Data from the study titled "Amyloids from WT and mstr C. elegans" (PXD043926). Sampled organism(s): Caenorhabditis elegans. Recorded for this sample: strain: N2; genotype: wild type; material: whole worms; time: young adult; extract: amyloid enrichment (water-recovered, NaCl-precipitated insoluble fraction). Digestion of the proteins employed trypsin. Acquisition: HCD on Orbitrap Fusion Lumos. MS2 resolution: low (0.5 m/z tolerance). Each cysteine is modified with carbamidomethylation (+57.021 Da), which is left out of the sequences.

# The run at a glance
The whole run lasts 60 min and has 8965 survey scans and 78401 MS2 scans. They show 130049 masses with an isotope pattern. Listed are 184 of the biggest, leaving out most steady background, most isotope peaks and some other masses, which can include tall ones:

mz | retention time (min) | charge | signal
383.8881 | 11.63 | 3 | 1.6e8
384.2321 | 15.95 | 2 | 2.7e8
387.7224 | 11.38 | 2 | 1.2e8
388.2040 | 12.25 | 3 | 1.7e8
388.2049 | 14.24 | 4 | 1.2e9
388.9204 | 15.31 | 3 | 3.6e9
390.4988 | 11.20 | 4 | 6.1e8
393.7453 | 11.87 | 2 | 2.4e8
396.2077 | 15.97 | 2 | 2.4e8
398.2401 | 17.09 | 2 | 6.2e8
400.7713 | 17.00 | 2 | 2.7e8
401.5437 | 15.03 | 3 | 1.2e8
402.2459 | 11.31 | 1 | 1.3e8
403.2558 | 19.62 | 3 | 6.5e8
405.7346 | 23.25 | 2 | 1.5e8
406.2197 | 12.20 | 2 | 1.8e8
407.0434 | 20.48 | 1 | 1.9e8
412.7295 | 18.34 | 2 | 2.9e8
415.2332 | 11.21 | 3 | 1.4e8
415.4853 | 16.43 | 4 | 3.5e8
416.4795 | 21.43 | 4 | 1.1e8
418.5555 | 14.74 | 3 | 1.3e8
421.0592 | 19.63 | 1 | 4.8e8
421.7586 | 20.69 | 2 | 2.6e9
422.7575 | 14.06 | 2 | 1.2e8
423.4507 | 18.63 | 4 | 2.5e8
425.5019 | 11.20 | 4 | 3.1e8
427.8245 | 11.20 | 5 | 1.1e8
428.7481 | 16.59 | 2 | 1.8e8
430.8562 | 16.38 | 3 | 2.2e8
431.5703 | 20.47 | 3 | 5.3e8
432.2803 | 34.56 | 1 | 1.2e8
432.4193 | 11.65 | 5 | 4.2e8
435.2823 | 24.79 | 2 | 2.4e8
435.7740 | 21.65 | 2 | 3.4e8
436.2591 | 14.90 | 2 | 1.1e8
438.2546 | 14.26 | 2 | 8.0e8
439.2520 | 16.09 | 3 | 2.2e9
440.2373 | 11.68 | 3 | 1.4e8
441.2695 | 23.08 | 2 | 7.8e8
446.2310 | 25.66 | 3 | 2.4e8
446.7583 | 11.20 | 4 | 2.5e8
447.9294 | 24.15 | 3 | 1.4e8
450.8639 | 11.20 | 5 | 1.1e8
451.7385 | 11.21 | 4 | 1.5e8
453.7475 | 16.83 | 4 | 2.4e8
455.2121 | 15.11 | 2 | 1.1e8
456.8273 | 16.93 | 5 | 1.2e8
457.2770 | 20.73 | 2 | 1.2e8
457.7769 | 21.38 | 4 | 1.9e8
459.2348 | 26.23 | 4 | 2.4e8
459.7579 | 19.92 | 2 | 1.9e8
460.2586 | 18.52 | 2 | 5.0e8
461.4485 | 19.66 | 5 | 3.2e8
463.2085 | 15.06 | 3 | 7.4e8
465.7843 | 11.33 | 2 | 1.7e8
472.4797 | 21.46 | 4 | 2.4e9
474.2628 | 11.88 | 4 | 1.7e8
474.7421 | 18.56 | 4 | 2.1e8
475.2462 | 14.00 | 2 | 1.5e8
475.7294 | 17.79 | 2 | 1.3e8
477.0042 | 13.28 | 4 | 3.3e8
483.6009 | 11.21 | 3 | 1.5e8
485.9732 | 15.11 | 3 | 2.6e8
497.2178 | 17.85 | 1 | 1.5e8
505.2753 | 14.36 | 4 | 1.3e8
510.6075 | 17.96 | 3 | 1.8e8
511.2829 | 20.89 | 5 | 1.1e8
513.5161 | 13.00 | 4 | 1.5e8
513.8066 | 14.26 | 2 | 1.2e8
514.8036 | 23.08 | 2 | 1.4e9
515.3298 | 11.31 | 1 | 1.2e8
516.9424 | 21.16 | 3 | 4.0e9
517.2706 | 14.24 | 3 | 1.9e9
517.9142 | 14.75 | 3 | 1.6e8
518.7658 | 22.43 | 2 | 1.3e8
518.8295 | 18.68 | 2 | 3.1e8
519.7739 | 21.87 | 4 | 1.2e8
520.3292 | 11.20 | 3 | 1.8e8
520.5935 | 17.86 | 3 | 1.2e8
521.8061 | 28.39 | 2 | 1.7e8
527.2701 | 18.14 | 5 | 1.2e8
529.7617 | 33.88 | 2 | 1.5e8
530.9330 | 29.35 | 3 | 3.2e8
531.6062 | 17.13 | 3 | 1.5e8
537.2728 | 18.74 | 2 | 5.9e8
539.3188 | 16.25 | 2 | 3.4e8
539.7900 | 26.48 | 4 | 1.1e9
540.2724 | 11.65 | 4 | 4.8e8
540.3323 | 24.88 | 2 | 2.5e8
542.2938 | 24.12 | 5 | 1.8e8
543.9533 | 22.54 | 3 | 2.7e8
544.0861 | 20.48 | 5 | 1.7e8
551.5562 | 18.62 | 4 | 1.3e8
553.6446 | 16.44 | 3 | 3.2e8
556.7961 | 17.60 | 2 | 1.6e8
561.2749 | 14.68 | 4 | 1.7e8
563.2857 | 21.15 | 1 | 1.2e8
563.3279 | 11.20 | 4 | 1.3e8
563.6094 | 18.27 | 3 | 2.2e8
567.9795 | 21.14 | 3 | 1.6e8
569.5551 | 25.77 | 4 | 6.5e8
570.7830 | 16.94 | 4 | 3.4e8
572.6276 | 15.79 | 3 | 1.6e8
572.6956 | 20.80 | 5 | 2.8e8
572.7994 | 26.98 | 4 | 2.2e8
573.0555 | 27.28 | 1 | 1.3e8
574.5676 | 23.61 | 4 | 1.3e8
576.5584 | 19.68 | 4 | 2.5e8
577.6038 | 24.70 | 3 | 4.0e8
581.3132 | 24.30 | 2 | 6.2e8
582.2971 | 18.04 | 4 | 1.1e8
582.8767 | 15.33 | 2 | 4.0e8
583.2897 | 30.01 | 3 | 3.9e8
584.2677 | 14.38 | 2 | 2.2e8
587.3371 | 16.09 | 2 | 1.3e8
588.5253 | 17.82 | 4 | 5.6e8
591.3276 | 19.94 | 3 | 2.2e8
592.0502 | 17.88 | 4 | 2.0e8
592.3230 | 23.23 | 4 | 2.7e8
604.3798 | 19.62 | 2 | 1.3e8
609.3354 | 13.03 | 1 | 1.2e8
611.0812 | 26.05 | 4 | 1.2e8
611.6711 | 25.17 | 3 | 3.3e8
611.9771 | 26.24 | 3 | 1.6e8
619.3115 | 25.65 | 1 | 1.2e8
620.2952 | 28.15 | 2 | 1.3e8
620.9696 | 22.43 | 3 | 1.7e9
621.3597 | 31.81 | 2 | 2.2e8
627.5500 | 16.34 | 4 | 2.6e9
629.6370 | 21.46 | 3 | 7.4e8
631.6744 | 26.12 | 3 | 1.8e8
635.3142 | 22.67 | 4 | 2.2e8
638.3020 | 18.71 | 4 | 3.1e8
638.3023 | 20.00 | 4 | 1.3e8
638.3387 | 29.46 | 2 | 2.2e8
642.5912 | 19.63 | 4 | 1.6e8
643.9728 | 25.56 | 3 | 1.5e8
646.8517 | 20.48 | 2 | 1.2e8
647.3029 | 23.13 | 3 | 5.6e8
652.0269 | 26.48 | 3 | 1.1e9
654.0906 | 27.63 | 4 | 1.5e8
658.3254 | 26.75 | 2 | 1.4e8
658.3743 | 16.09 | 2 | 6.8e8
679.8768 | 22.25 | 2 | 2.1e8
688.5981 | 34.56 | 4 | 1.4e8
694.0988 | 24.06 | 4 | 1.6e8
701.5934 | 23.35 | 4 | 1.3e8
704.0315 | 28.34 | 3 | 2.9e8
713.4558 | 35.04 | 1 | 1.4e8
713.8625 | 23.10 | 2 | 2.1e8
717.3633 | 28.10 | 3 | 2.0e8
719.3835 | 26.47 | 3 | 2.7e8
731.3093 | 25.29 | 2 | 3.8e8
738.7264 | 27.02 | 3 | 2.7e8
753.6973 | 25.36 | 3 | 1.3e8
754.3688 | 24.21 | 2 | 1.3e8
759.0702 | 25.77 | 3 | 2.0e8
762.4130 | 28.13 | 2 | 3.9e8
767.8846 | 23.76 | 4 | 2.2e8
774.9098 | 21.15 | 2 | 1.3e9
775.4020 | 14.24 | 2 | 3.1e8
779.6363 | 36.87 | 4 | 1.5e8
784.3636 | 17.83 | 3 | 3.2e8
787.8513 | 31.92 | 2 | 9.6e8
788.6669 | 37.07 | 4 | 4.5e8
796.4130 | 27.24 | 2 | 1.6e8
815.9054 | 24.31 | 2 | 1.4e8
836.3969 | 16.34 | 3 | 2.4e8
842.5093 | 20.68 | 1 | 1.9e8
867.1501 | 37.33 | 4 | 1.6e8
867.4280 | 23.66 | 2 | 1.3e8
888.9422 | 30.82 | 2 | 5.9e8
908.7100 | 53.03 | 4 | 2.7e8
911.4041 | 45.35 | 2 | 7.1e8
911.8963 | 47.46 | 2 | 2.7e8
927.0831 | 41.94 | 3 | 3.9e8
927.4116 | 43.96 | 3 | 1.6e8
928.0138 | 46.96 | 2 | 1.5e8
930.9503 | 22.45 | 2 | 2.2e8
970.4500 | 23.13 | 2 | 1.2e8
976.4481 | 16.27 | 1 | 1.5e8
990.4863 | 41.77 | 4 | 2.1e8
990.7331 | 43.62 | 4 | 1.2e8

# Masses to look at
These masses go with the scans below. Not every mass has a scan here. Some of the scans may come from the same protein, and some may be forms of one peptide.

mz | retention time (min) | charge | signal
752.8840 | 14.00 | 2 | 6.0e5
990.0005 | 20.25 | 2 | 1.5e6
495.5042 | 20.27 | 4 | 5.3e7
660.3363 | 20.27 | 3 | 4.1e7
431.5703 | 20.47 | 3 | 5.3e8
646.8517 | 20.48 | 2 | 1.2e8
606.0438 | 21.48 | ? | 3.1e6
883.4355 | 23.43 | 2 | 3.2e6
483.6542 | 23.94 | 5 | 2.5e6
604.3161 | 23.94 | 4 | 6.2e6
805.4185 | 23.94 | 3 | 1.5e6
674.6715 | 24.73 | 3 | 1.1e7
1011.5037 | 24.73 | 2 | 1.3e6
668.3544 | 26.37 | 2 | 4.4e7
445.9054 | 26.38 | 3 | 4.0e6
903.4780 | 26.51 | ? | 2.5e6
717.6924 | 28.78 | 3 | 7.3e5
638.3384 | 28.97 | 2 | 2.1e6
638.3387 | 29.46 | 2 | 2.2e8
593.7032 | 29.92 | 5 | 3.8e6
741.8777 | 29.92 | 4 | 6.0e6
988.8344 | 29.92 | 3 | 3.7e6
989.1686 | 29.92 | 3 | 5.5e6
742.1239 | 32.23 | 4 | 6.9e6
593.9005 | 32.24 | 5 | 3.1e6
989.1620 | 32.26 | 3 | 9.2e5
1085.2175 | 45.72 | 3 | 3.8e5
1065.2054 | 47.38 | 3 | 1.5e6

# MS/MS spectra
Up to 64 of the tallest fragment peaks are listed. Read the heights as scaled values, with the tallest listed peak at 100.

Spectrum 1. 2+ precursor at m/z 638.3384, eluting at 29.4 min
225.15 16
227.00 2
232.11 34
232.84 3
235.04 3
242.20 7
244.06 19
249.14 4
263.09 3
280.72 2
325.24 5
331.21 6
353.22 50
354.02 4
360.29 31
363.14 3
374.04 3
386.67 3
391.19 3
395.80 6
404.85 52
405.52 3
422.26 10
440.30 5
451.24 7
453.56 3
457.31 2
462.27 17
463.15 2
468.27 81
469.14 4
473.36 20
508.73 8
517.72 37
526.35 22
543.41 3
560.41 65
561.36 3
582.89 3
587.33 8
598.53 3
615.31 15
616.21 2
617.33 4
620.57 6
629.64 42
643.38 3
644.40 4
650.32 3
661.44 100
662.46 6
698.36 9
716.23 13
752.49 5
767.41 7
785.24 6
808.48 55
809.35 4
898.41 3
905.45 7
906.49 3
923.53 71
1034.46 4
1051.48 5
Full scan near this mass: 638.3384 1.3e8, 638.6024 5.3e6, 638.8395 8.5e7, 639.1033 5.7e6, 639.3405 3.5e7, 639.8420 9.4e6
Fragment ions:
| m/z | ion |
|---|---|
| 232.11 | y2 +GR |
| 360.29 | y3 +K |
| 473.36 | y4 +L |
| 560.41 | y5 +S |
| 280.72 | y5²⁺ |
| 661.44 | y6 +T |
| 331.21 | y6²⁺ |
| 808.48 | y7 +F |
| 404.85 | y7²⁺ |
| 923.53 | y8 +D |
| 462.27 | y8²⁺ |
| 526.35 | y9²⁺ +Q |
| 582.89 | y10²⁺ +L |
| 225.15 | b2 +(pyro)-QL |
| 353.22 | b3 +Q |
| 468.27 | b4 +D |
| 615.31 | b5 +F |
| 716.23 | b6 +T |
| 543.41 | y5-NH3 |
| 643.38 | y6-H2O |
| 644.40 | y6-NH3 |
| 905.45 | y8-H2O |
| 1034.46 | y9-NH3 |
| 451.24 | b4-NH3 |
| 698.36 | b6-H2O |
| 898.41 | b8-H2O |
| 325.24 | a3 |
| 440.30 | a4 |
| 587.33 | a5 |
| 629.64 | prec-H2O²⁺ |
| 469.14 | b4 13C |
| 561.36 | y5 13C |
| 616.21 | b5 13C |
| 662.46 | y6 13C |
| 809.35 | y7 13C |
Peptide candidates:
* (pyro)-QLQDFTSLKGR, 99%
Source protein: Myosin-4 (unc-54, P02566)

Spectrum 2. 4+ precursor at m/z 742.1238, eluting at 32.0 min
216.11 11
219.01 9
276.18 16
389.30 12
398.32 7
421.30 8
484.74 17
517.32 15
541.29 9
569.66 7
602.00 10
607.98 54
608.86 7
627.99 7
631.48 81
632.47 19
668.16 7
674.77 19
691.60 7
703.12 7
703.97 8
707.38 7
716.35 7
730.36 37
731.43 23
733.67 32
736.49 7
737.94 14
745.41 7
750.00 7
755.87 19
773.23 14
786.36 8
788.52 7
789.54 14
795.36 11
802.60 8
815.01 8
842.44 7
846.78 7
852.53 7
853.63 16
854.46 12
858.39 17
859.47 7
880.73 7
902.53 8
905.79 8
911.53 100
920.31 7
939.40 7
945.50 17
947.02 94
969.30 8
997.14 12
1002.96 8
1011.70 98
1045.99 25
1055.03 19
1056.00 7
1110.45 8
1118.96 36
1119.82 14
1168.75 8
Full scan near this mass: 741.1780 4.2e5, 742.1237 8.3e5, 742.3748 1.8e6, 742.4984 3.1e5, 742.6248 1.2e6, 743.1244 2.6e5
Fragment ions:
| m/z | ion |
|---|---|
| 276.18 | y2 +TR |
| 389.30 | y3 +L |
| 517.32 | y4 +Q |
| 730.36 | y6 +VN |
| 858.39 | y7 +Q |
| 945.50 | y8 +S |
| 795.36 | b7 |
| 398.32 | b7²⁺ |
| 852.53 | b8 +G |
| 853.63 | b15²⁺ |
| 607.98 | b16³⁺ +D |
| 1118.96 | b20²⁺ |
| 939.40 | a9 |
| 631.48 | y5 or b17³⁺ |
| 1045.99 | b19-NH3²⁺ or b19-H2O²⁺ |
| 737.94 | prec-H2O⁴⁺ |
| 731.43 | y6 13C |
| 859.47 | y7 13C |
Peptide candidates:
* GRLHSEN(deam)GDLVRQLEDAESQVNQLTR, 85%
Source protein: Myosin-4 (unc-54, P02566)

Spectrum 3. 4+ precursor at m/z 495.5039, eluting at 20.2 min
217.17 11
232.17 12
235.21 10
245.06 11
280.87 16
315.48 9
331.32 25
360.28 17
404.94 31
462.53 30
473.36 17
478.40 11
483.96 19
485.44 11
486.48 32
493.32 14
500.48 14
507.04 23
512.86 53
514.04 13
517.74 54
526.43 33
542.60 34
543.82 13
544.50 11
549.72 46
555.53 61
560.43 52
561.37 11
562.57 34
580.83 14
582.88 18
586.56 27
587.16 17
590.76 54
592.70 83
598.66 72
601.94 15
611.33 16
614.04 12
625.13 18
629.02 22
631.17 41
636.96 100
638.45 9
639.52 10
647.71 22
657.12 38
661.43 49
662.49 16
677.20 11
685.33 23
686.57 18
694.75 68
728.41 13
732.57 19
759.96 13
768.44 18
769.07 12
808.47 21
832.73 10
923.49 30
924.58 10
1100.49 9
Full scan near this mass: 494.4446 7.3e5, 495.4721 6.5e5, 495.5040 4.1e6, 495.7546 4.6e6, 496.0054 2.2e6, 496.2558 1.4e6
Compared with scan 1, this peptide measures about 703.32 Da heavier. The peaks in common include that scan's y6, y6²⁺, y7, y7²⁺, y8, y8²⁺, y9²⁺ and y10²⁺.
Fragment ions:
| m/z | ion |
|---|---|
| 232.17 | y2 +GR |
| 360.28 | y3 +K |
| 473.36 | y4 +L |
| 560.43 | y5 +S |
| 280.87 | y5²⁺ |
| 661.43 | y6 +T |
| 331.32 | y6²⁺ |
| 808.47 | y7 +F |
| 404.94 | y7²⁺ |
| 923.49 | y8 +D |
| 462.53 | y8²⁺ |
| 526.43 | y9²⁺ +Q |
| 582.88 | y10²⁺ +L |
| 483.96 | y12³⁺ +RQ |
| 768.44 | y13²⁺ +S |
| 512.86 | y13³⁺ |
| 832.73 | y14²⁺ +Q |
| 555.53 | y14³⁺ |
| 598.66 | y15³⁺ +E |
| 636.96 | y16³⁺ +D |
| 586.56 | b10²⁺ |
| 561.37 | y5 13C |
| 662.49 | y6 13C |
| 924.58 | y8 13C |
Peptide candidates:
* ADEQSRQLQDFTSLKGR, 99%
Source protein: Myosin-4 (unc-54, P02566)

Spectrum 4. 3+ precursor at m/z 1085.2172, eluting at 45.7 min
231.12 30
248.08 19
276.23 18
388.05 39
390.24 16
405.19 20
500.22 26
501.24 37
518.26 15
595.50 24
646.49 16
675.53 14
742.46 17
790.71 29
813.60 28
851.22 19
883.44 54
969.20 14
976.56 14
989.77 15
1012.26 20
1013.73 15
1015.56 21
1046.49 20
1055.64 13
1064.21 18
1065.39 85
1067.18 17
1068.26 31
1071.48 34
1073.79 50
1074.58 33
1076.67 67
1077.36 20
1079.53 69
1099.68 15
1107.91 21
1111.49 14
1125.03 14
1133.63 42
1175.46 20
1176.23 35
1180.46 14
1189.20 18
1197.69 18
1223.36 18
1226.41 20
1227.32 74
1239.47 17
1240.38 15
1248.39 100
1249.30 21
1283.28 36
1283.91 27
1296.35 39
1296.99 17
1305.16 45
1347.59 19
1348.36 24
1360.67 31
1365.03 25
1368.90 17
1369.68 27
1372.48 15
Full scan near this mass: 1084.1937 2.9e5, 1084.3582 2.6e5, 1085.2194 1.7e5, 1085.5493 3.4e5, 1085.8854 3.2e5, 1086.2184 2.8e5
Fragment ions:
| m/z | ion |
|---|---|
| 595.50 | y5 |
| 1079.53 | y9 |
| 790.71 | y13²⁺ |
| 883.44 | y15²⁺ +AD |
| 969.20 | y16²⁺ +K(carb) |
| 675.53 | y17³⁺ +S |
| 1076.67 | y18²⁺ +Q |
| 1197.69 | y20²⁺ +EL |
| 1248.39 | y21²⁺ +T |
| 1305.16 | y22²⁺ +L |
| 1368.90 | y23²⁺ +Q |
| 276.23 | b2 +QF |
| 405.19 | b3 +E |
| 518.26 | b4 +L |
| 500.22 | b4-H2O |
| 501.24 | b4-NH3 |
| 742.46 | b6-NH3 |
| 248.08 | a2 |
| 646.49 | b5 or y16³⁺ |
Peptide candidates:
* QFELQLTELQSK(carb)ADEQSRQLQDFTSLK, 60%
* QFELQLTELQSKADEQSRQLQDFTSLK(carb), 25%
Localization is not certain.
Source protein: Myosin-4 (unc-54, P02566)

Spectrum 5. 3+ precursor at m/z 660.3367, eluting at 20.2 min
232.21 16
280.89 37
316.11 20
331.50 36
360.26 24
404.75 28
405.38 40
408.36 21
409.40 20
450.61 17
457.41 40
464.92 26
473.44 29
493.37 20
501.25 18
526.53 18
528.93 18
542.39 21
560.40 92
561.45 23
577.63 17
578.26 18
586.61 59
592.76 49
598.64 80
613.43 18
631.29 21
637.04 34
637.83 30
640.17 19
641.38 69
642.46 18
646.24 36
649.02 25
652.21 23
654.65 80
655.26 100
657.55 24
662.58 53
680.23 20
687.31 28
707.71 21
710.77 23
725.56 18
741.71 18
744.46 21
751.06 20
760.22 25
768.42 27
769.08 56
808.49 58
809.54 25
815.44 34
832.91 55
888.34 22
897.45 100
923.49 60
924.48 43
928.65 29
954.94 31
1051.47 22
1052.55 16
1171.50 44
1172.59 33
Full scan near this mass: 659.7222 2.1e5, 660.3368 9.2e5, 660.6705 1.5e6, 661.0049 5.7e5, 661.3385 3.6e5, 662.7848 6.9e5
Same neutral mass as scan 3, at another charge and at about the same time. Recurring here: that scan's y7, y7²⁺, y8, y9²⁺, y13²⁺, y14²⁺, y15³⁺ and y16³⁺.
Fragment ions:
| m/z | ion |
|---|---|
| 232.21 | y2 +GR |
| 360.26 | y3 +K |
| 473.44 | y4 +L |
| 560.40 | y5 +S |
| 280.89 | y5²⁺ |
| 808.49 | y7 +FT |
| 404.75 | y7²⁺ |
| 923.49 | y8 +D |
| 1051.47 | y9 +Q |
| 526.53 | y9²⁺ |
| 768.42 | y13²⁺ |
| 832.91 | y14²⁺ +Q |
| 897.45 | y15²⁺ +E |
| 598.64 | y15³⁺ |
| 954.94 | y16²⁺ +D |
| 637.04 | y16³⁺ |
| 316.11 | b3 +ADE |
| 687.31 | b6 +QSR |
| 815.44 | b7 +Q |
| 408.36 | b7²⁺ |
| 464.92 | b8²⁺ +L |
| 528.93 | b9²⁺ +Q |
| 1171.50 | b10 +D |
| 586.61 | b10²⁺ |
| 542.39 | y5-H2O |
| 654.65 | prec-H2O³⁺ |
| 561.45 | y5 13C |
| 809.54 | y7 13C |
| 924.48 | y8 13C |
| 1052.55 | y9 13C |
| 1172.59 | b10 13C |
Peptide candidates:
* ADEQSRQLQDFTSLKGR, 99%
Source protein: Myosin-4 (unc-54, P02566)

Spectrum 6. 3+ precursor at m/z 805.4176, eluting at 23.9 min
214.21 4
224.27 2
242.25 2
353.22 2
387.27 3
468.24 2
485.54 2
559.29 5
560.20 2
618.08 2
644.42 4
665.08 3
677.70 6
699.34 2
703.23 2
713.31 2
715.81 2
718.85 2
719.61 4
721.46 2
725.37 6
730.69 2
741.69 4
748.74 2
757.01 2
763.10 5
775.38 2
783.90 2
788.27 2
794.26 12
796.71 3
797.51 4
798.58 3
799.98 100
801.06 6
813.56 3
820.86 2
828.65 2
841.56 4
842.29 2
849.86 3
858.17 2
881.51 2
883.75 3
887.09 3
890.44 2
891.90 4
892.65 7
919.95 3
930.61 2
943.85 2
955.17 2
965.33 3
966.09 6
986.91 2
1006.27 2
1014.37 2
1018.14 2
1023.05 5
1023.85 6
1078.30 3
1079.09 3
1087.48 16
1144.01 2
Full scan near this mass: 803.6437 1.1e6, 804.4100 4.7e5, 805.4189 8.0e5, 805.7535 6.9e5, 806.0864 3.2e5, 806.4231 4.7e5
Fragment ions:
| m/z | ion |
|---|---|
| 387.27 | y3 +LVR |
| 559.29 | y5 +GD |
| 890.44 | y8 +SEN(deam) |
| 841.56 | y15²⁺ |
| 891.90 | y16²⁺ +T |
| 1023.05 | y18²⁺ +DF |
| 1087.48 | y19²⁺ +Q |
| 242.25 | b2 +QL |
| 353.22 | b3-NH3 |
| 214.21 | a2 |
| 560.20 | y5 13C |
Peptide candidates:
* QLQDFTSLKGRLHSEN(deam)GDLVR, 95%
Source protein: Myosin-4 (unc-54, P02566)

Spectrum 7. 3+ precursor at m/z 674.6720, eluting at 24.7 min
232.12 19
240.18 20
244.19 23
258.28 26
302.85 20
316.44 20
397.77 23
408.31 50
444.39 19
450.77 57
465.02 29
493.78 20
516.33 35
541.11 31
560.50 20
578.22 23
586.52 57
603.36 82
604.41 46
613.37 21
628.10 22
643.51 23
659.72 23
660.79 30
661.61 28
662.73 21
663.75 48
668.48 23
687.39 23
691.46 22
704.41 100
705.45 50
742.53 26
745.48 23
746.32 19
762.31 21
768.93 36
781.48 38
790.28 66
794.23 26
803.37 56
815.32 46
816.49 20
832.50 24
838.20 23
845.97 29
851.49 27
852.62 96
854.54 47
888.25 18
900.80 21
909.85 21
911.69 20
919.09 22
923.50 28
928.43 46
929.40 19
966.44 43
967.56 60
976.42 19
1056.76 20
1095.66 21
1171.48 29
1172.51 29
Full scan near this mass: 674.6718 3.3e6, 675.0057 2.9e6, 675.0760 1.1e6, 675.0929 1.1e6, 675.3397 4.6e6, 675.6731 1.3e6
Compared with scan 5, this peptide measures about 43.01 Da heavier. Shared peaks include that scan's b7, b7²⁺, b8²⁺, b10, b10²⁺ and y2. Shifted by that mass, divided by the ion's charge: scan 5's y4 to 516.33, y5 to 603.36, y7 to 851.49, y8 to 966.44, y13²⁺ to 790.28.
Fragment ions:
| m/z | ion |
|---|---|
| 232.12 | y2 +GR |
| 516.33 | y4 +LK(carb) |
| 603.36 | y5 +S |
| 704.41 | y6 +T |
| 851.49 | y7 +F |
| 966.44 | y8 +D |
| 668.48 | y11²⁺ +QLQ |
| 790.28 | y13²⁺ +SR |
| 815.32 | b7 |
| 408.31 | b7²⁺ |
| 928.43 | b8 +L |
| 465.02 | b8²⁺ |
| 1171.48 | b10 +QD |
| 586.52 | b10²⁺ |
| 687.39 | y6-NH3 or b6 |
| 705.45 | y6 13C |
| 816.49 | b7 13C |
| 929.40 | b8 13C |
Peptide candidates:
* ADEQSRQLQDFTSLK(carb)GR, 85%
Source protein: Myosin-4 (unc-54, P02566)

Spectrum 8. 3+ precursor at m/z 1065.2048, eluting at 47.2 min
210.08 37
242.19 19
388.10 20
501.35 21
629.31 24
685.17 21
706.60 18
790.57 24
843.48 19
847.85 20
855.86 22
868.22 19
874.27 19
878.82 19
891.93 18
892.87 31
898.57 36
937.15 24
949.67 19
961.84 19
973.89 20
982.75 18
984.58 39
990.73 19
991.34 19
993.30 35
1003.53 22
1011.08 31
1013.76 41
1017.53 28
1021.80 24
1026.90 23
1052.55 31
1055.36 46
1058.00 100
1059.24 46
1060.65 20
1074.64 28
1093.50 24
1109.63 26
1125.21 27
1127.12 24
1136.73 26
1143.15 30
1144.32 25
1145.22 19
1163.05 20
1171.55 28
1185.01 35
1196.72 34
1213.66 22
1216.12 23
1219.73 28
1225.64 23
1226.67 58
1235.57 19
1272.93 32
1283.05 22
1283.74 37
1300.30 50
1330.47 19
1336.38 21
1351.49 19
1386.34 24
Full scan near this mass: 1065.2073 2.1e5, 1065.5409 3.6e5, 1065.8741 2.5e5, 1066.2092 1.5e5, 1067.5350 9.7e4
Fragment ions:
| m/z | ion |
|---|---|
| 1235.57 | y10 |
| 790.57 | y13²⁺ +EQS |
| 847.85 | y14²⁺ +D |
| 991.34 | y17²⁺ +SKA |
| 1055.36 | y18²⁺ +Q |
| 1226.67 | y21²⁺ +TEL |
| 1283.05 | y22²⁺ +L |
| 855.86 | y22³⁺ |
| 898.57 | y23³⁺ +Q |
| 388.10 | b3 +(pyro)-QFE |
| 501.35 | b4 +L |
| 629.31 | b5 +Q |
| 843.48 | b7 +LT |
| 1213.66 | b10 +ELQ |
| 1058.00 | b18²⁺ |
| 1300.30 | b22²⁺ |
| 242.19 | y2-H2O or b2-NH3 |
Peptide candidates:
* (pyro)-QFELQLTELQSKADEQSRQLQDFTSLK, 90%
Source protein: Myosin-4 (unc-54, P02566)

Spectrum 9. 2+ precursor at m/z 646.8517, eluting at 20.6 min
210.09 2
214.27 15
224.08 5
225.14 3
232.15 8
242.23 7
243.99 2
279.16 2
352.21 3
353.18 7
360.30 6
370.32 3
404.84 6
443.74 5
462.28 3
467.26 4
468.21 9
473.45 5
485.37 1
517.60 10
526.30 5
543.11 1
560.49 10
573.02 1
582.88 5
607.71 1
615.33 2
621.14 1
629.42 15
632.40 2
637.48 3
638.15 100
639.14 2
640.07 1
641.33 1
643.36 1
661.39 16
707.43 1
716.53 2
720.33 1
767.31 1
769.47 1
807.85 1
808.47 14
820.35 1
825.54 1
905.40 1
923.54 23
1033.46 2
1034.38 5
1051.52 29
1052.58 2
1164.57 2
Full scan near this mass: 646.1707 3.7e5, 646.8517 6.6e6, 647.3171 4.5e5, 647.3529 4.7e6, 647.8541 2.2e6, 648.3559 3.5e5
Compared with scan 1, this peptide measures about 17.03 Da heavier. Shared peaks include scan 1's y5, y6, y7, y7²⁺, y8, y8²⁺, y9²⁺ and y10²⁺. Shifted by that mass: that scan's b2 to 242.23, b3 to 370.32.
Fragment ions:
| m/z | ion |
|---|---|
| 232.15 | y2 +GR |
| 360.30 | y3 +K |
| 473.45 | y4 +L |
| 560.49 | y5 +S |
| 661.39 | y6 +T |
| 808.47 | y7 +F |
| 404.84 | y7²⁺ |
| 923.54 | y8 +D |
| 462.28 | y8²⁺ |
| 1051.52 | y9 +Q |
| 526.30 | y9²⁺ |
| 1164.57 | y10 +L |
| 582.88 | y10²⁺ |
| 242.23 | b2 +QL |
| 370.32 | b3 +Q |
| 517.60 | y9-H2O²⁺ |
| 224.08 | b2-H2O |
| 352.21 | b3-H2O |
| 353.18 | b3-NH3 |
| 467.26 | b4-H2O |
| 468.21 | b4-NH3 |
| 615.33 | b5-NH3 |
| 214.27 | a2 or y2-H2O |
| 638.15 | prec-H2O²⁺ |
| 1052.58 | y9 13C |
Peptide candidates:
* QLQDFTSLKGR, 99%
Source protein: Myosin-4 (unc-54, P02566)

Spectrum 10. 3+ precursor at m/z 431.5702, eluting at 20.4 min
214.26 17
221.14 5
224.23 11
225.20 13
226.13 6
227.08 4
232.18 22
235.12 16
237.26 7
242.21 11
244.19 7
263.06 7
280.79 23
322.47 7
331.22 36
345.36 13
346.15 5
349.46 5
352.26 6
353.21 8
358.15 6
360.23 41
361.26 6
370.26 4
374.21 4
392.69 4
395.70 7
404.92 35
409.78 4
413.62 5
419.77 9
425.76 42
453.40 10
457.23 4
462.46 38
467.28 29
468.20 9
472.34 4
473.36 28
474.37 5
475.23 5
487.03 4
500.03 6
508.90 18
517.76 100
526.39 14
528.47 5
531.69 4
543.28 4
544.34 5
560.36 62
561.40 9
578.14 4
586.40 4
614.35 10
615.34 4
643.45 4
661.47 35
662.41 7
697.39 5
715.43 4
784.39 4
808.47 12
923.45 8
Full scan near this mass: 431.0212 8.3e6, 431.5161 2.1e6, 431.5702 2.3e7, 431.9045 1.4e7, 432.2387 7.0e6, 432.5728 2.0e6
The same neutral mass as scan 9, in a different charge state and at about the same time. Recurring here: that scan's y4, y5, y6, y7, y7²⁺, y8, y8²⁺ and y9²⁺.
Fragment ions:
| m/z | ion |
|---|---|
| 232.18 | y2 +GR |
| 360.23 | y3 +K |
| 473.36 | y4 +L |
| 560.36 | y5 +S |
| 280.79 | y5²⁺ |
| 661.47 | y6 +T |
| 331.22 | y6²⁺ |
| 808.47 | y7 +F |
| 404.92 | y7²⁺ |
| 923.45 | y8 +D |
| 462.46 | y8²⁺ |
| 526.39 | y9²⁺ +Q |
| 242.21 | b2 +QL |
| 370.26 | b3 +Q |
| 643.45 | y6-H2O |
| 453.40 | y8-H2O²⁺ |
| 224.23 | b2-H2O |
| 225.20 | b2-NH3 |
| 352.26 | b3-H2O |
| 353.21 | b3-NH3 |
| 614.35 | b5-H2O |
| 715.43 | b6-H2O |
| 214.26 | a2 or y2-H2O |
| 467.28 | b4-H2O or b8²⁺ |
| 425.76 | prec-H2O³⁺ |
| 361.26 | y3 13C |
| 474.37 | y4 13C |
| 561.40 | y5 13C |
| 662.41 | y6 13C |
Peptide candidates:
* QLQDFTSLKGR, 99%
Source protein: Myosin-4 (unc-54, P02566)

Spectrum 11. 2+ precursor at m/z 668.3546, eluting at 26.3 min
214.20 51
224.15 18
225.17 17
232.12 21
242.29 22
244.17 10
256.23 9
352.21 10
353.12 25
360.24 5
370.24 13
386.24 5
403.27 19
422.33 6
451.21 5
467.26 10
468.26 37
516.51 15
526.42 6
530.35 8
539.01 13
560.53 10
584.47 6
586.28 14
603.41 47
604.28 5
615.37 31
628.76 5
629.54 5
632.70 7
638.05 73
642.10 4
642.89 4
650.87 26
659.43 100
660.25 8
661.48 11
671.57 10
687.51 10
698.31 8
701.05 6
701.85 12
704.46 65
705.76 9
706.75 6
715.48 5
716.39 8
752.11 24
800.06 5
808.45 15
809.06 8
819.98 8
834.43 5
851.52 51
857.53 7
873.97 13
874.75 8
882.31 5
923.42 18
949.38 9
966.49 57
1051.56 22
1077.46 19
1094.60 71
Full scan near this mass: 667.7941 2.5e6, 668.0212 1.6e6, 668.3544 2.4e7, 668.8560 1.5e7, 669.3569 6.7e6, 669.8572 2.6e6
Relative to scan 9, this peptide measures about 43.01 Da heavier. Recurring here: scan 9's b2, b3 and y2. Shifted by that mass: that scan's y3 to 403.27, y4 to 516.51, y5 to 603.41, y6 to 704.46, y7 to 851.52.
Fragment ions:
| m/z | ion |
|---|---|
| 232.12 | y2 +GR |
| 403.27 | y3 +K(carb) |
| 516.51 | y4 +L |
| 603.41 | y5 +S |
| 704.46 | y6 +T |
| 851.52 | y7 +F |
| 966.49 | y8 +D |
| 1094.60 | y9 +Q |
| 242.29 | b2 +QL |
| 370.24 | b3 +Q |
| 386.24 | y3-NH3 |
| 834.43 | y7-NH3 |
| 539.01 | y9-H2O²⁺ |
| 224.15 | b2-H2O |
| 352.21 | b3-H2O |
| 467.26 | b4-H2O |
| 468.26 | b4-NH3 |
| 615.37 | b5-NH3 |
| 715.48 | b6-H2O |
| 716.39 | b6-NH3 |
| 214.20 | a2 |
| 353.12 | b3-NH3 or y6²⁺ |
| 659.43 | prec-H2O²⁺ |
| 604.28 | y5 13C |
Peptide candidates:
* QLQDFTSLK(carb)GR, 90%
Source protein: Myosin-4 (unc-54, P02566)

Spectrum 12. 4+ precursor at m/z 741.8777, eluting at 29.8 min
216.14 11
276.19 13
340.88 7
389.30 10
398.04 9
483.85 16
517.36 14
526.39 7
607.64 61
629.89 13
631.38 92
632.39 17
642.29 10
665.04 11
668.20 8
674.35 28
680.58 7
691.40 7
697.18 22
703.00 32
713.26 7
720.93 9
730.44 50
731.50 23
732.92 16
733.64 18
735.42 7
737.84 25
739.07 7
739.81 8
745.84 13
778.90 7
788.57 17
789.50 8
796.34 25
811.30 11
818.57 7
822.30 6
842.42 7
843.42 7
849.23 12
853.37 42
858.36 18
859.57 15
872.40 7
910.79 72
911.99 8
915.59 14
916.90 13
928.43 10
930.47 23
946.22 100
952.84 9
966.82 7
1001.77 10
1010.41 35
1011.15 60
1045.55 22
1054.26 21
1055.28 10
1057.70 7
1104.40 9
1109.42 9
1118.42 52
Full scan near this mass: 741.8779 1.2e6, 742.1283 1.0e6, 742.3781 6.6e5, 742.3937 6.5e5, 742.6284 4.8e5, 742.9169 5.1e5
Relative to scan 2, this peptide measures about 0.98 Da lighter. Shared peaks include scan 2's b7²⁺, b15²⁺, b16³⁺, y2, y3, y4, y6 and y7.
Fragment ions:
| m/z | ion |
|---|---|
| 276.19 | y2 +TR |
| 389.30 | y3 +L |
| 517.36 | y4 +Q |
| 631.38 | y5 +N |
| 730.44 | y6 +V |
| 858.36 | y7 +Q |
| 680.58 | b6 |
| 340.88 | b6²⁺ |
| 398.04 | b7²⁺ +N |
| 483.85 | b9²⁺ +GD |
| 788.57 | b14²⁺ |
| 853.37 | b15²⁺ +E |
| 910.79 | b16²⁺ +D |
| 607.64 | b16³⁺ |
| 946.22 | b17²⁺ +A |
| 1010.41 | b18²⁺ +E |
| 674.35 | b18³⁺ |
| 1054.26 | b19²⁺ +S |
| 703.00 | b19³⁺ |
| 1118.42 | b20²⁺ +Q |
| 745.84 | b20³⁺ |
| 778.90 | b21³⁺ +V |
| 713.26 | y6-NH3 |
| 928.43 | y8-NH3 |
| 668.20 | b12²⁺ or b18-H2O³⁺ |
| 632.39 | y5 13C |
| 731.50 | y6 13C |
Peptide candidates:
* GRLHSENGDLVRQLEDAESQVNQLTR, 99%
Source protein: Myosin-4 (unc-54, P02566)

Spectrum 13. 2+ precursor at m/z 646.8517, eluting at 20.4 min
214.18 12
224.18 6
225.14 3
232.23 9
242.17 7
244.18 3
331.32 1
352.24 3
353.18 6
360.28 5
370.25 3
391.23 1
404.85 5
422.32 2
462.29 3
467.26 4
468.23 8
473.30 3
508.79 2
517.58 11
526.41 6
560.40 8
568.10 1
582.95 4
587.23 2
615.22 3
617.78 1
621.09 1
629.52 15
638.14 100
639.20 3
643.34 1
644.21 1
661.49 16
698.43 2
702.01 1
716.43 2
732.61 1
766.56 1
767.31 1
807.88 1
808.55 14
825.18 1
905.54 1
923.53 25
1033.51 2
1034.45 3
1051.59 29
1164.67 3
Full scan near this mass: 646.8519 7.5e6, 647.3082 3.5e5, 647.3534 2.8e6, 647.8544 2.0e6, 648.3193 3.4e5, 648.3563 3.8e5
Same precursor as scan 9 and at about the same time. Recurring here: that scan's y7, y7²⁺, y8, y8²⁺, y9, y9²⁺, y10 and y10²⁺.
Fragment ions:
| m/z | ion |
|---|---|
| 232.23 | y2 +GR |
| 360.28 | y3 +K |
| 473.30 | y4 +L |
| 560.40 | y5 +S |
| 661.49 | y6 +T |
| 808.55 | y7 +F |
| 404.85 | y7²⁺ |
| 923.53 | y8 +D |
| 462.29 | y8²⁺ |
| 1051.59 | y9 +Q |
| 526.41 | y9²⁺ |
| 1164.67 | y10 +L |
| 582.95 | y10²⁺ |
| 242.17 | b2 +QL |
| 370.25 | b3 +Q |
| 517.58 | y9-H2O²⁺ |
| 224.18 | b2-H2O |
| 352.24 | b3-H2O |
| 353.18 | b3-NH3 |
| 467.26 | b4-H2O |
| 468.23 | b4-NH3 |
| 615.22 | b5-NH3 |
| 716.43 | b6-NH3 |
| 214.18 | a2 or y2-H2O |
| 638.14 | prec-H2O²⁺ |
Peptide candidates:
* QLQDFTSLKGR, 99%
Source protein: Myosin-4 (unc-54, P02566)

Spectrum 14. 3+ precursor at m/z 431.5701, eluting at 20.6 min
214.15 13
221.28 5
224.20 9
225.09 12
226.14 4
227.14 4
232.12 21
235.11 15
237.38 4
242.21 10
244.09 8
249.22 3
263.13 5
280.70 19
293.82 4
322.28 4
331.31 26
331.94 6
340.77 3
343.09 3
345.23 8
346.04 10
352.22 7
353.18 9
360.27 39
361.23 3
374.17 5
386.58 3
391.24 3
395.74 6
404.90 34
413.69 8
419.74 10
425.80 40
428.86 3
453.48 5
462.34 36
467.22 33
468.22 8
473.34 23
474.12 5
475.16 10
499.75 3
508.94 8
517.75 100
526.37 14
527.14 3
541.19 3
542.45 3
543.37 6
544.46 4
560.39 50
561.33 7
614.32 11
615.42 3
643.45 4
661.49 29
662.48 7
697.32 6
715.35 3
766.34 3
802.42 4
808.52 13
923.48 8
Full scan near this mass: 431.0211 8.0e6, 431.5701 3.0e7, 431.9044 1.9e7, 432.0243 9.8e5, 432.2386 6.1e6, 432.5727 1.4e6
The same precursor as scan 10 and at about the same time. Recurring here: that scan's y5²⁺, y6, y6²⁺, y7, y7²⁺, y8, y8²⁺ and y9²⁺.
Fragment ions:
| m/z | ion |
|---|---|
| 232.12 | y2 +GR |
| 360.27 | y3 +K |
| 473.34 | y4 +L |
| 560.39 | y5 +S |
| 280.70 | y5²⁺ |
| 661.49 | y6 +T |
| 331.31 | y6²⁺ |
| 808.52 | y7 +F |
| 404.90 | y7²⁺ |
| 923.48 | y8 +D |
| 462.34 | y8²⁺ |
| 526.37 | y9²⁺ +Q |
| 242.21 | b2 +QL |
| 543.37 | y5-NH3 |
| 643.45 | y6-H2O |
| 224.20 | b2-H2O |
| 225.09 | b2-NH3 |
| 352.22 | b3-H2O |
| 353.18 | b3-NH3 |
| 614.32 | b5-H2O |
| 715.35 | b6-H2O |
| 802.42 | b7-H2O |
| 214.15 | a2 or y2-H2O |
| 467.22 | b8²⁺ or b4-H2O |
| 425.80 | prec-H2O³⁺ |
| 361.23 | y3 13C |
| 561.33 | y5 13C |
| 615.42 | b5-H2O 13C |
| 662.48 | y6 13C |
Peptide candidates:
* QLQDFTSLKGR, 99%
Source protein: Myosin-4 (unc-54, P02566)

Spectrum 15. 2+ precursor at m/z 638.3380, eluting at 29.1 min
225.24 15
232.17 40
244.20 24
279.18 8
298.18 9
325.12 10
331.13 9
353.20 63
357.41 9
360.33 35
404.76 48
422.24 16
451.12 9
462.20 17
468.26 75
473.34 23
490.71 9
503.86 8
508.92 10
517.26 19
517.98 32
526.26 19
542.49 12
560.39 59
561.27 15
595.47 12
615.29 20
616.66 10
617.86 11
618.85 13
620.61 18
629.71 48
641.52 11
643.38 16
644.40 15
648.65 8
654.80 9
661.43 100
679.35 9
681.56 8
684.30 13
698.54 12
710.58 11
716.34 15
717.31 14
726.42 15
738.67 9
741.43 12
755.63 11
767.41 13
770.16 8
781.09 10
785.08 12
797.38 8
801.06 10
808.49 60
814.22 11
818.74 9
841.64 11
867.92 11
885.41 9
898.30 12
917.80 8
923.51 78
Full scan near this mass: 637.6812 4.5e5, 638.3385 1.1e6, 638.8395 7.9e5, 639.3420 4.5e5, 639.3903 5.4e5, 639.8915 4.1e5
The same precursor as scan 1 and at about the same time. Shared peaks include scan 1's y3, y4, y5, y6, y7, y7²⁺, y8 and y9²⁺.
Fragment ions:
| m/z | ion |
|---|---|
| 232.17 | y2 +GR |
| 360.33 | y3 +K |
| 473.34 | y4 +L |
| 560.39 | y5 +S |
| 661.43 | y6 +T |
| 808.49 | y7 +F |
| 404.76 | y7²⁺ |
| 923.51 | y8 +D |
| 526.26 | y9²⁺ +Q |
| 225.24 | b2 +(pyro)-QL |
| 353.20 | b3 +Q |
| 468.26 | b4 +D |
| 615.29 | b5 +F |
| 716.34 | b6 +T |
| 643.38 | y6-H2O |
| 451.12 | b4-NH3 |
| 325.12 | a3 |
| 629.71 | prec-H2O²⁺ |
| 561.27 | y5 13C |
Peptide candidates:
* (pyro)-QLQDFTSLKGR, 99%
Source protein: Myosin-4 (unc-54, P02566)

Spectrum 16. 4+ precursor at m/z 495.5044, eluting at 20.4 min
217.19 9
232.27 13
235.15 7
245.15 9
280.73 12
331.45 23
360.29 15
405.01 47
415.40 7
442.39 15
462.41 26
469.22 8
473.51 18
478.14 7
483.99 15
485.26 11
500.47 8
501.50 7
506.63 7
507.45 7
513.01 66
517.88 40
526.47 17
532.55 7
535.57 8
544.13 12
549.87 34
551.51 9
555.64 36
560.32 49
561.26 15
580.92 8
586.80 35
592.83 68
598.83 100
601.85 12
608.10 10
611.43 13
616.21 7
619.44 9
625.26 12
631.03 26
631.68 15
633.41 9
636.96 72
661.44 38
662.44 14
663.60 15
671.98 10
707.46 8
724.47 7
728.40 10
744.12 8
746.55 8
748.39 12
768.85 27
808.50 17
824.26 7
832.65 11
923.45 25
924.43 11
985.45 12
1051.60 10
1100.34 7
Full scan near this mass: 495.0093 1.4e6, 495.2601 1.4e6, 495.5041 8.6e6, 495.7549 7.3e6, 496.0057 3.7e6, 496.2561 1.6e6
The same neutral mass as scan 5, at another charge and at about the same time. Recurring here: that scan's y7, y7²⁺, y8, y9, y9²⁺, y13²⁺, y14²⁺ and y16³⁺.
Fragment ions:
| m/z | ion |
|---|---|
| 232.27 | y2 +GR |
| 360.29 | y3 +K |
| 560.32 | y5 +SL |
| 280.73 | y5²⁺ |
| 661.44 | y6 +T |
| 331.45 | y6²⁺ |
| 808.50 | y7 +F |
| 405.01 | y7²⁺ |
| 923.45 | y8 +D |
| 462.41 | y8²⁺ |
| 1051.60 | y9 +Q |
| 526.47 | y9²⁺ |
| 768.85 | y13²⁺ |
| 513.01 | y13³⁺ |
| 832.65 | y14²⁺ +Q |
| 555.64 | y14³⁺ |
| 636.96 | y16³⁺ +DE |
| 561.26 | y5 13C |
| 662.44 | y6 13C |
| 924.43 | y8 13C |
Peptide candidates:
* ADEQSRQLQDFTSLKGR, 99%
Source protein: Myosin-4 (unc-54, P02566)

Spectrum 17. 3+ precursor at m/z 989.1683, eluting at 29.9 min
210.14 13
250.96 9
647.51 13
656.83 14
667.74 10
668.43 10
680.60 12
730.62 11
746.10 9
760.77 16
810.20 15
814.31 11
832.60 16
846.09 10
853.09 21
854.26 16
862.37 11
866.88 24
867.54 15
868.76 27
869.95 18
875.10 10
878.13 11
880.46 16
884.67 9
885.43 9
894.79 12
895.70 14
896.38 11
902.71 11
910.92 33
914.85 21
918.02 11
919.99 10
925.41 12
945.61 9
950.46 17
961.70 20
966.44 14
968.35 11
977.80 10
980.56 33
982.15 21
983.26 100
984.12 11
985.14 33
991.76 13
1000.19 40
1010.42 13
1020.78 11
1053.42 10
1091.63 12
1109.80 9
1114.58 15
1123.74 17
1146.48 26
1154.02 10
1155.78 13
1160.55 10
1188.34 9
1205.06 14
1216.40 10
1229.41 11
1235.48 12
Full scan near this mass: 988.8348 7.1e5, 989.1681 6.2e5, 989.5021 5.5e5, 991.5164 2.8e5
Fragment ions:
| m/z | ion |
|---|---|
| 945.61 | y8 |
| 1000.19 | y17²⁺ |
| 918.02 | y24³⁺ |
| 966.44 | b9 |
| 853.09 | b15²⁺ |
| 910.92 | b16²⁺ +D |
| 1010.42 | b18²⁺ +AE |
| 1160.55 | b11-H2O |
| 983.26 | prec-H2O³⁺ |
Peptide candidates:
* GRLHSENGDLVRQLEDAESQVNQLTR at M+1, 60%
Source protein: Myosin-4 (unc-54, P02566), if the peptide is right

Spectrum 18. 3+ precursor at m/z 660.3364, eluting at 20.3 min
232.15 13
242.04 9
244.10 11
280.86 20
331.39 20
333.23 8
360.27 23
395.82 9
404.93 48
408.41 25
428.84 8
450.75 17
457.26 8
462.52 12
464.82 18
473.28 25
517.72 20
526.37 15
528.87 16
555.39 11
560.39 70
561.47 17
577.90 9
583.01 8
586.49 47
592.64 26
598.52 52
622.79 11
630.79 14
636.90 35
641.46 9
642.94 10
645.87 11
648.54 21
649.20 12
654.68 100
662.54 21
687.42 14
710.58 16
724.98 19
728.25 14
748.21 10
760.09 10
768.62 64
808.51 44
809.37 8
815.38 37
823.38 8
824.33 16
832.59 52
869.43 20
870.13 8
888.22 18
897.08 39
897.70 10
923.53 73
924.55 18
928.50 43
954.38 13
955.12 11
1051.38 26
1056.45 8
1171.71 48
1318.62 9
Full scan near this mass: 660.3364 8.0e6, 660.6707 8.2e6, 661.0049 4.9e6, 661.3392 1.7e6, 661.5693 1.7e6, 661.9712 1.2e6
Same neutral mass as scan 3, in a different charge state and at about the same time. The peaks in common include that scan's y8²⁺, y9²⁺, y10²⁺, y13²⁺, y14²⁺, y14³⁺, y15³⁺ and y16³⁺.
Fragment ions:
| m/z | ion |
|---|---|
| 232.15 | y2 +GR |
| 360.27 | y3 +K |
| 473.28 | y4 +L |
| 560.39 | y5 +S |
| 280.86 | y5²⁺ |
| 331.39 | y6²⁺ +T |
| 808.51 | y7 +F |
| 404.93 | y7²⁺ |
| 923.53 | y8 +D |
| 462.52 | y8²⁺ |
| 526.37 | y9²⁺ +Q |
| 583.01 | y10²⁺ +L |
| 724.98 | y12²⁺ +RQ |
| 768.62 | y13²⁺ +S |
| 832.59 | y14²⁺ +Q |
| 555.39 | y14³⁺ |
| 897.08 | y15²⁺ +E |
| 598.52 | y15³⁺ |
| 954.38 | y16²⁺ +D |
| 636.90 | y16³⁺ |
| 687.42 | b6 |
| 815.38 | b7 +Q |
| 408.41 | b7²⁺ |
| 928.50 | b8 +L |
| 464.82 | b8²⁺ |
| 1056.45 | b9 +Q |
| 528.87 | b9²⁺ |
| 1171.71 | b10 +D |
| 586.49 | b10²⁺ |
| 1318.62 | b11 +F |
| 710.58 | b12²⁺ +T |
| 654.68 | prec-H2O³⁺ |
| 561.47 | y5 13C |
| 809.37 | y7 13C |
| 924.55 | y8 13C |
Peptide candidates:
* ADEQSRQLQDFTSLKGR, 99%
Source protein: Myosin-4 (unc-54, P02566)

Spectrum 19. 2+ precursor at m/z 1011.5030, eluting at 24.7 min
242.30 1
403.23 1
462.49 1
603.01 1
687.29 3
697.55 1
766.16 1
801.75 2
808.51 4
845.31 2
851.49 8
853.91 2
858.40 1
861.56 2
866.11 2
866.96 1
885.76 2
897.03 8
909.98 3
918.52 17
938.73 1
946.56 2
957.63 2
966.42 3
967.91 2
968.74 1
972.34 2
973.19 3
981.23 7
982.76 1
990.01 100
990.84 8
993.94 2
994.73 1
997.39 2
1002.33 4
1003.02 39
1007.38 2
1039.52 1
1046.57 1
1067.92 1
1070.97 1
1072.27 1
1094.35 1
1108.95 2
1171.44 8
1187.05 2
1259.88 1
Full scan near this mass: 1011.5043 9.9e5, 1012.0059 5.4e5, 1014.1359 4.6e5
Same neutral mass as scan 7, at another charge and at about the same time. Recurring here: scan 7's b10, y7 and y8.
Fragment ions:
| m/z | ion |
|---|---|
| 851.49 | y7 |
| 966.42 | y8 +D |
| 918.52 | y15²⁺ |
| 687.29 | b6 |
| 1171.44 | b10 |
| 1002.33 | prec-H2O²⁺ |
Peptide candidates:
* ADEQSRQLQDFTSLK(carb)GR, 85%
Source protein: Myosin-4 (unc-54, P02566)

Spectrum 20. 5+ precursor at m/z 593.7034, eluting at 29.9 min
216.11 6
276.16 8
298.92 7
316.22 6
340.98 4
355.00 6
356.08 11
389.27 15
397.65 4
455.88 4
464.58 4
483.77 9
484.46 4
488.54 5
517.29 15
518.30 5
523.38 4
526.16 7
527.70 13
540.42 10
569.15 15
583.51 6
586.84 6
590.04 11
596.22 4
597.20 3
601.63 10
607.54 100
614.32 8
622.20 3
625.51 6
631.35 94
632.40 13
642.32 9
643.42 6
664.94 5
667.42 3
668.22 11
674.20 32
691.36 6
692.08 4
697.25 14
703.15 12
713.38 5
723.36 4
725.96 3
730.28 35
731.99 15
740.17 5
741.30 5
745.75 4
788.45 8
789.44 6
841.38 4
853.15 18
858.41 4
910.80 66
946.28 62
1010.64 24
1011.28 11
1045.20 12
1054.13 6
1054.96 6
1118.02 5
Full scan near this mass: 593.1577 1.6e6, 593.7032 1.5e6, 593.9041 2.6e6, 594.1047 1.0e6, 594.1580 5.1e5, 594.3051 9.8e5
The same neutral mass as scan 12, at another charge and at about the same time. Shared peaks include scan 12's b19³⁺, b20²⁺, y2, y3, y4, y5, y6 and y7.
Fragment ions:
| m/z | ion |
|---|---|
| 276.16 | y2 +TR |
| 389.27 | y3 +L |
| 517.29 | y4 +Q |
| 631.35 | y5 +N |
| 316.22 | y5²⁺ |
| 730.28 | y6 +V |
| 858.41 | y7 +Q |
| 483.77 | b9²⁺ |
| 540.42 | b10²⁺ +L |
| 731.99 | b13²⁺ +VRQ |
| 788.45 | b14²⁺ +L |
| 853.15 | b15²⁺ +E |
| 569.15 | b15³⁺ |
| 910.80 | b16²⁺ +D |
| 607.54 | b16³⁺ |
| 946.28 | b17²⁺ +A |
| 1010.64 | b18²⁺ +E |
| 674.20 | b18³⁺ |
| 1054.13 | b19²⁺ +S |
| 703.15 | b19³⁺ |
| 1118.02 | b20²⁺ +Q |
| 614.32 | y5-NH3 |
| 713.38 | y6-NH3 |
| 1045.20 | b19-H2O²⁺ |
| 668.22 | b12²⁺ or b18-H2O³⁺ |
| 518.30 | y4 13C |
| 632.40 | y5 13C |
Peptide candidates:
* GRLHSENGDLVRQLEDAESQVNQLTR, 99%
Source protein: Myosin-4 (unc-54, P02566)

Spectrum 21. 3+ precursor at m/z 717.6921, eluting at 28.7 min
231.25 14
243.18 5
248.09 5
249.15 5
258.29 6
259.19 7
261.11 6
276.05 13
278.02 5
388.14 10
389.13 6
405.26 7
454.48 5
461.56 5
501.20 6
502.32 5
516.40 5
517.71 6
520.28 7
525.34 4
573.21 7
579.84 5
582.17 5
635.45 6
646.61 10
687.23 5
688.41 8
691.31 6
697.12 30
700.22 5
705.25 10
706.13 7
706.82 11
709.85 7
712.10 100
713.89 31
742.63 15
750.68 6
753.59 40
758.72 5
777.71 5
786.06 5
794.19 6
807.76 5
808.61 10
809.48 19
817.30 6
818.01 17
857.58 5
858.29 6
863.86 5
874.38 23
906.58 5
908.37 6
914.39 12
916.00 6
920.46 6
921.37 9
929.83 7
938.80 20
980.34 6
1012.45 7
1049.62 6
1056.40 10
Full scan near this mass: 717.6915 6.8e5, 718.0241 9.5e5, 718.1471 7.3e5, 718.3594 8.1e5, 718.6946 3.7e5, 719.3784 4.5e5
Fragment ions:
| m/z | ion |
|---|---|
| 520.28 | y4 |
| 921.37 | y8 |
| 1049.62 | y9 +Q |
| 525.34 | y9²⁺ |
| 646.61 | y11²⁺ +EL |
| 697.12 | y12²⁺ +T |
| 753.59 | y13²⁺ +L |
| 874.38 | y15²⁺ +LQ |
| 938.80 | y16²⁺ +E |
| 276.05 | b2 +QF |
| 405.26 | b3 +E |
| 808.61 | y14-H2O²⁺ |
| 388.14 | b3-NH3 |
| 501.20 | b4-NH3 |
| 248.09 | a2 |
| 712.10 | prec-H2O³⁺ |
Peptide candidates:
* QFELQLTELQSKADEQ(deam)SR, 90%
Source protein: Myosin-4 (unc-54, P02566)

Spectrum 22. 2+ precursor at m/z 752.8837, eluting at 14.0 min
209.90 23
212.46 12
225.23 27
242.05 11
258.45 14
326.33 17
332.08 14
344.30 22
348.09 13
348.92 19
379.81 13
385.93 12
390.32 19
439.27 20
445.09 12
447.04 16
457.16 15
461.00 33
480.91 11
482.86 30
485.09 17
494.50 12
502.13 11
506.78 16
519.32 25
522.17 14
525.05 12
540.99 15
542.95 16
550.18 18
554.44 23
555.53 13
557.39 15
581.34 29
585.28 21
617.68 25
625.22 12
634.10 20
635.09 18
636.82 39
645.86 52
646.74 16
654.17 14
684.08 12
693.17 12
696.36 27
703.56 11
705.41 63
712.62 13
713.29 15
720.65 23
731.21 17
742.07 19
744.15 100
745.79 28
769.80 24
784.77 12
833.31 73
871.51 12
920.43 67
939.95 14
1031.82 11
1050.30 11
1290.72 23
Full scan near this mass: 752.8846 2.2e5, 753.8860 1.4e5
Fragment ions:
| m/z | ion |
|---|---|
| 390.32 | y3 +QSR |
| 519.32 | y4 +E |
| 634.10 | y5 +D |
| 705.41 | y6 +A |
| 833.31 | y7 +K |
| 920.43 | y8 +S |
| 461.00 | y8²⁺ |
| 525.05 | y9²⁺ +Q |
| 581.34 | y10²⁺ +L |
| 1290.72 | y11 +E |
| 645.86 | y11²⁺ |
| 696.36 | y12²⁺ +T |
| 344.30 | b3 +LTE |
| 457.16 | b4 +L |
| 585.28 | b5 +Q |
| 871.51 | b8 +SKA |
| 636.82 | y11-H2O²⁺ |
| 326.33 | b3-H2O |
| 439.27 | b4-H2O |
| 557.39 | a5 |
| 744.15 | prec-H2O²⁺ |
Peptide candidates:
* LTELQSKADEQSR, 99%
Source protein: Myosin-4 (unc-54, P02566)

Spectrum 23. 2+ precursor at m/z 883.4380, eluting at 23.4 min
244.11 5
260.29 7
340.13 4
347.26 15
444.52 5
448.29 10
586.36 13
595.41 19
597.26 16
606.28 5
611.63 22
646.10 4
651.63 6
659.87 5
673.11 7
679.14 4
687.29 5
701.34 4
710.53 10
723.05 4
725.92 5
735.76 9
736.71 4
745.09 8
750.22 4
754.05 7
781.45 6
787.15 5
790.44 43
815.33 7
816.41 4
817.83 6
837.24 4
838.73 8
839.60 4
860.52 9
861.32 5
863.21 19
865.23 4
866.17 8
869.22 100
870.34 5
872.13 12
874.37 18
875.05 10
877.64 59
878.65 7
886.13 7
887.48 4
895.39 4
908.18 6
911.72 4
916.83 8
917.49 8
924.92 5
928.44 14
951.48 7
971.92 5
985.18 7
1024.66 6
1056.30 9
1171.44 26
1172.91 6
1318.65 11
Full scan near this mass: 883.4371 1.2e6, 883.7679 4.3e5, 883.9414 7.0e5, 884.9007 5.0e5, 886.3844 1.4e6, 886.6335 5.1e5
Compared with scan 3, the neutral mass is about 213.13 Da lighter. Recurring here: scan 3's b10²⁺. Shifted by that mass, divided by the ion's charge: that scan's y4 to 260.29 (y2 here), y5 to 347.26 (y3 here), y6 to 448.29 (y4 here), y7 to 595.41 (y5 here), y14²⁺ to 725.92 (y12²⁺ here).
Fragment ions:
| m/z | ion |
|---|---|
| 260.29 | y2 +LK |
| 347.26 | y3 +S |
| 448.29 | y4 +T |
| 595.41 | y5 +F |
| 951.48 | y8 +LQD |
| 725.92 | y12²⁺ |
| 790.44 | y13²⁺ +E |
| 687.29 | b6 |
| 815.33 | b7 +Q |
| 928.44 | b8 +L |
| 1171.44 | b10 +QD |
| 586.36 | b10²⁺ |
| 1318.65 | b11 +F |
| 710.53 | y6 or b12²⁺ |
| 874.37 | prec-H2O²⁺ |
| 816.41 | b7 13C |
Peptide candidates:
* ADEQSRQLQDFTSLK, 99%
Source protein: Myosin-4 (unc-54, P02566)

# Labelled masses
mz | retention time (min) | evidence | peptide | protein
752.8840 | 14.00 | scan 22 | LTELQSKADEQSR | unc-54
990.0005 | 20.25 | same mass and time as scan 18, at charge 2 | ADEQSRQLQDFTSLKGR | unc-54
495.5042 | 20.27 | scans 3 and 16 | ADEQSRQLQDFTSLKGR | unc-54
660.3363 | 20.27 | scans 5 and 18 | ADEQSRQLQDFTSLKGR | unc-54
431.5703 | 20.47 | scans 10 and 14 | QLQDFTSLKGR | unc-54
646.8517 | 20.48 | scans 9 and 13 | QLQDFTSLKGR | unc-54
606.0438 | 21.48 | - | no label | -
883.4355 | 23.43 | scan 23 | ADEQSRQLQDFTSLK | unc-54
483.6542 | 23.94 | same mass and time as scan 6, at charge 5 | QLQDFTSLKGRLHSEN(deam)GDLVR | unc-54
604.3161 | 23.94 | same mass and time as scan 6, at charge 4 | QLQDFTSLKGRLHSEN(deam)GDLVR | unc-54
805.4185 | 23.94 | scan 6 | QLQDFTSLKGRLHSEN(deam)GDLVR | unc-54
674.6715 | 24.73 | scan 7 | ADEQSRQLQDFTSLK(carb)GR | unc-54
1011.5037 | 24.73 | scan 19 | ADEQSRQLQDFTSLK(carb)GR | unc-54
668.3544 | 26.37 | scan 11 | QLQDFTSLK(carb)GR | unc-54
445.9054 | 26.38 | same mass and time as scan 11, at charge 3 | QLQDFTSLK(carb)GR | unc-54
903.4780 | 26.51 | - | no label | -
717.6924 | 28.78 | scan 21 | QFELQLTELQSKADEQ(deam)SR | unc-54
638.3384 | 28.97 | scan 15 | (pyro)-QLQDFTSLKGR | unc-54
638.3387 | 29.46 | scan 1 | (pyro)-QLQDFTSLKGR | unc-54
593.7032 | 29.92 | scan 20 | GRLHSENGDLVRQLEDAESQVNQLTR | unc-54
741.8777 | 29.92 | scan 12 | GRLHSENGDLVRQLEDAESQVNQLTR | unc-54
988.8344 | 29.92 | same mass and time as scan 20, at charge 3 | GRLHSENGDLVRQLEDAESQVNQLTR | unc-54
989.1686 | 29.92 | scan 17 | GRLHSENGDLVRQLEDAESQVNQLTR at M+1 (uncertain) | unc-54, if the peptide is right
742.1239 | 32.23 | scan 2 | GRLHSEN(deam)GDLVRQLEDAESQVNQLTR | unc-54
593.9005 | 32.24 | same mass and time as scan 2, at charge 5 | GRLHSEN(deam)GDLVRQLEDAESQVNQLTR | unc-54
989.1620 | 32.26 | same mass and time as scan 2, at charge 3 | GRLHSEN(deam)GDLVRQLEDAESQVNQLTR | unc-54
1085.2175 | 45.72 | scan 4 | QFELQLTELQSK(carb)ADEQSRQLQDFTSLK (site uncertain) | unc-54
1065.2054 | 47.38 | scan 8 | (pyro)-QFELQLTELQSKADEQSRQLQDFTSLK | unc-54

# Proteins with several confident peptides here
- Scans 1, 2, 3, 4, 5, 6, 7, 8, 9, 10, 11, 12, 13, 14, 15, 16, 18, 19, 20, 21, 22 and 23: 8 peptides of Myosin-4 (unc-54, P02566). These scans cover residues 1260-1312 of its 1963 residues. Scan 17 may belong here too.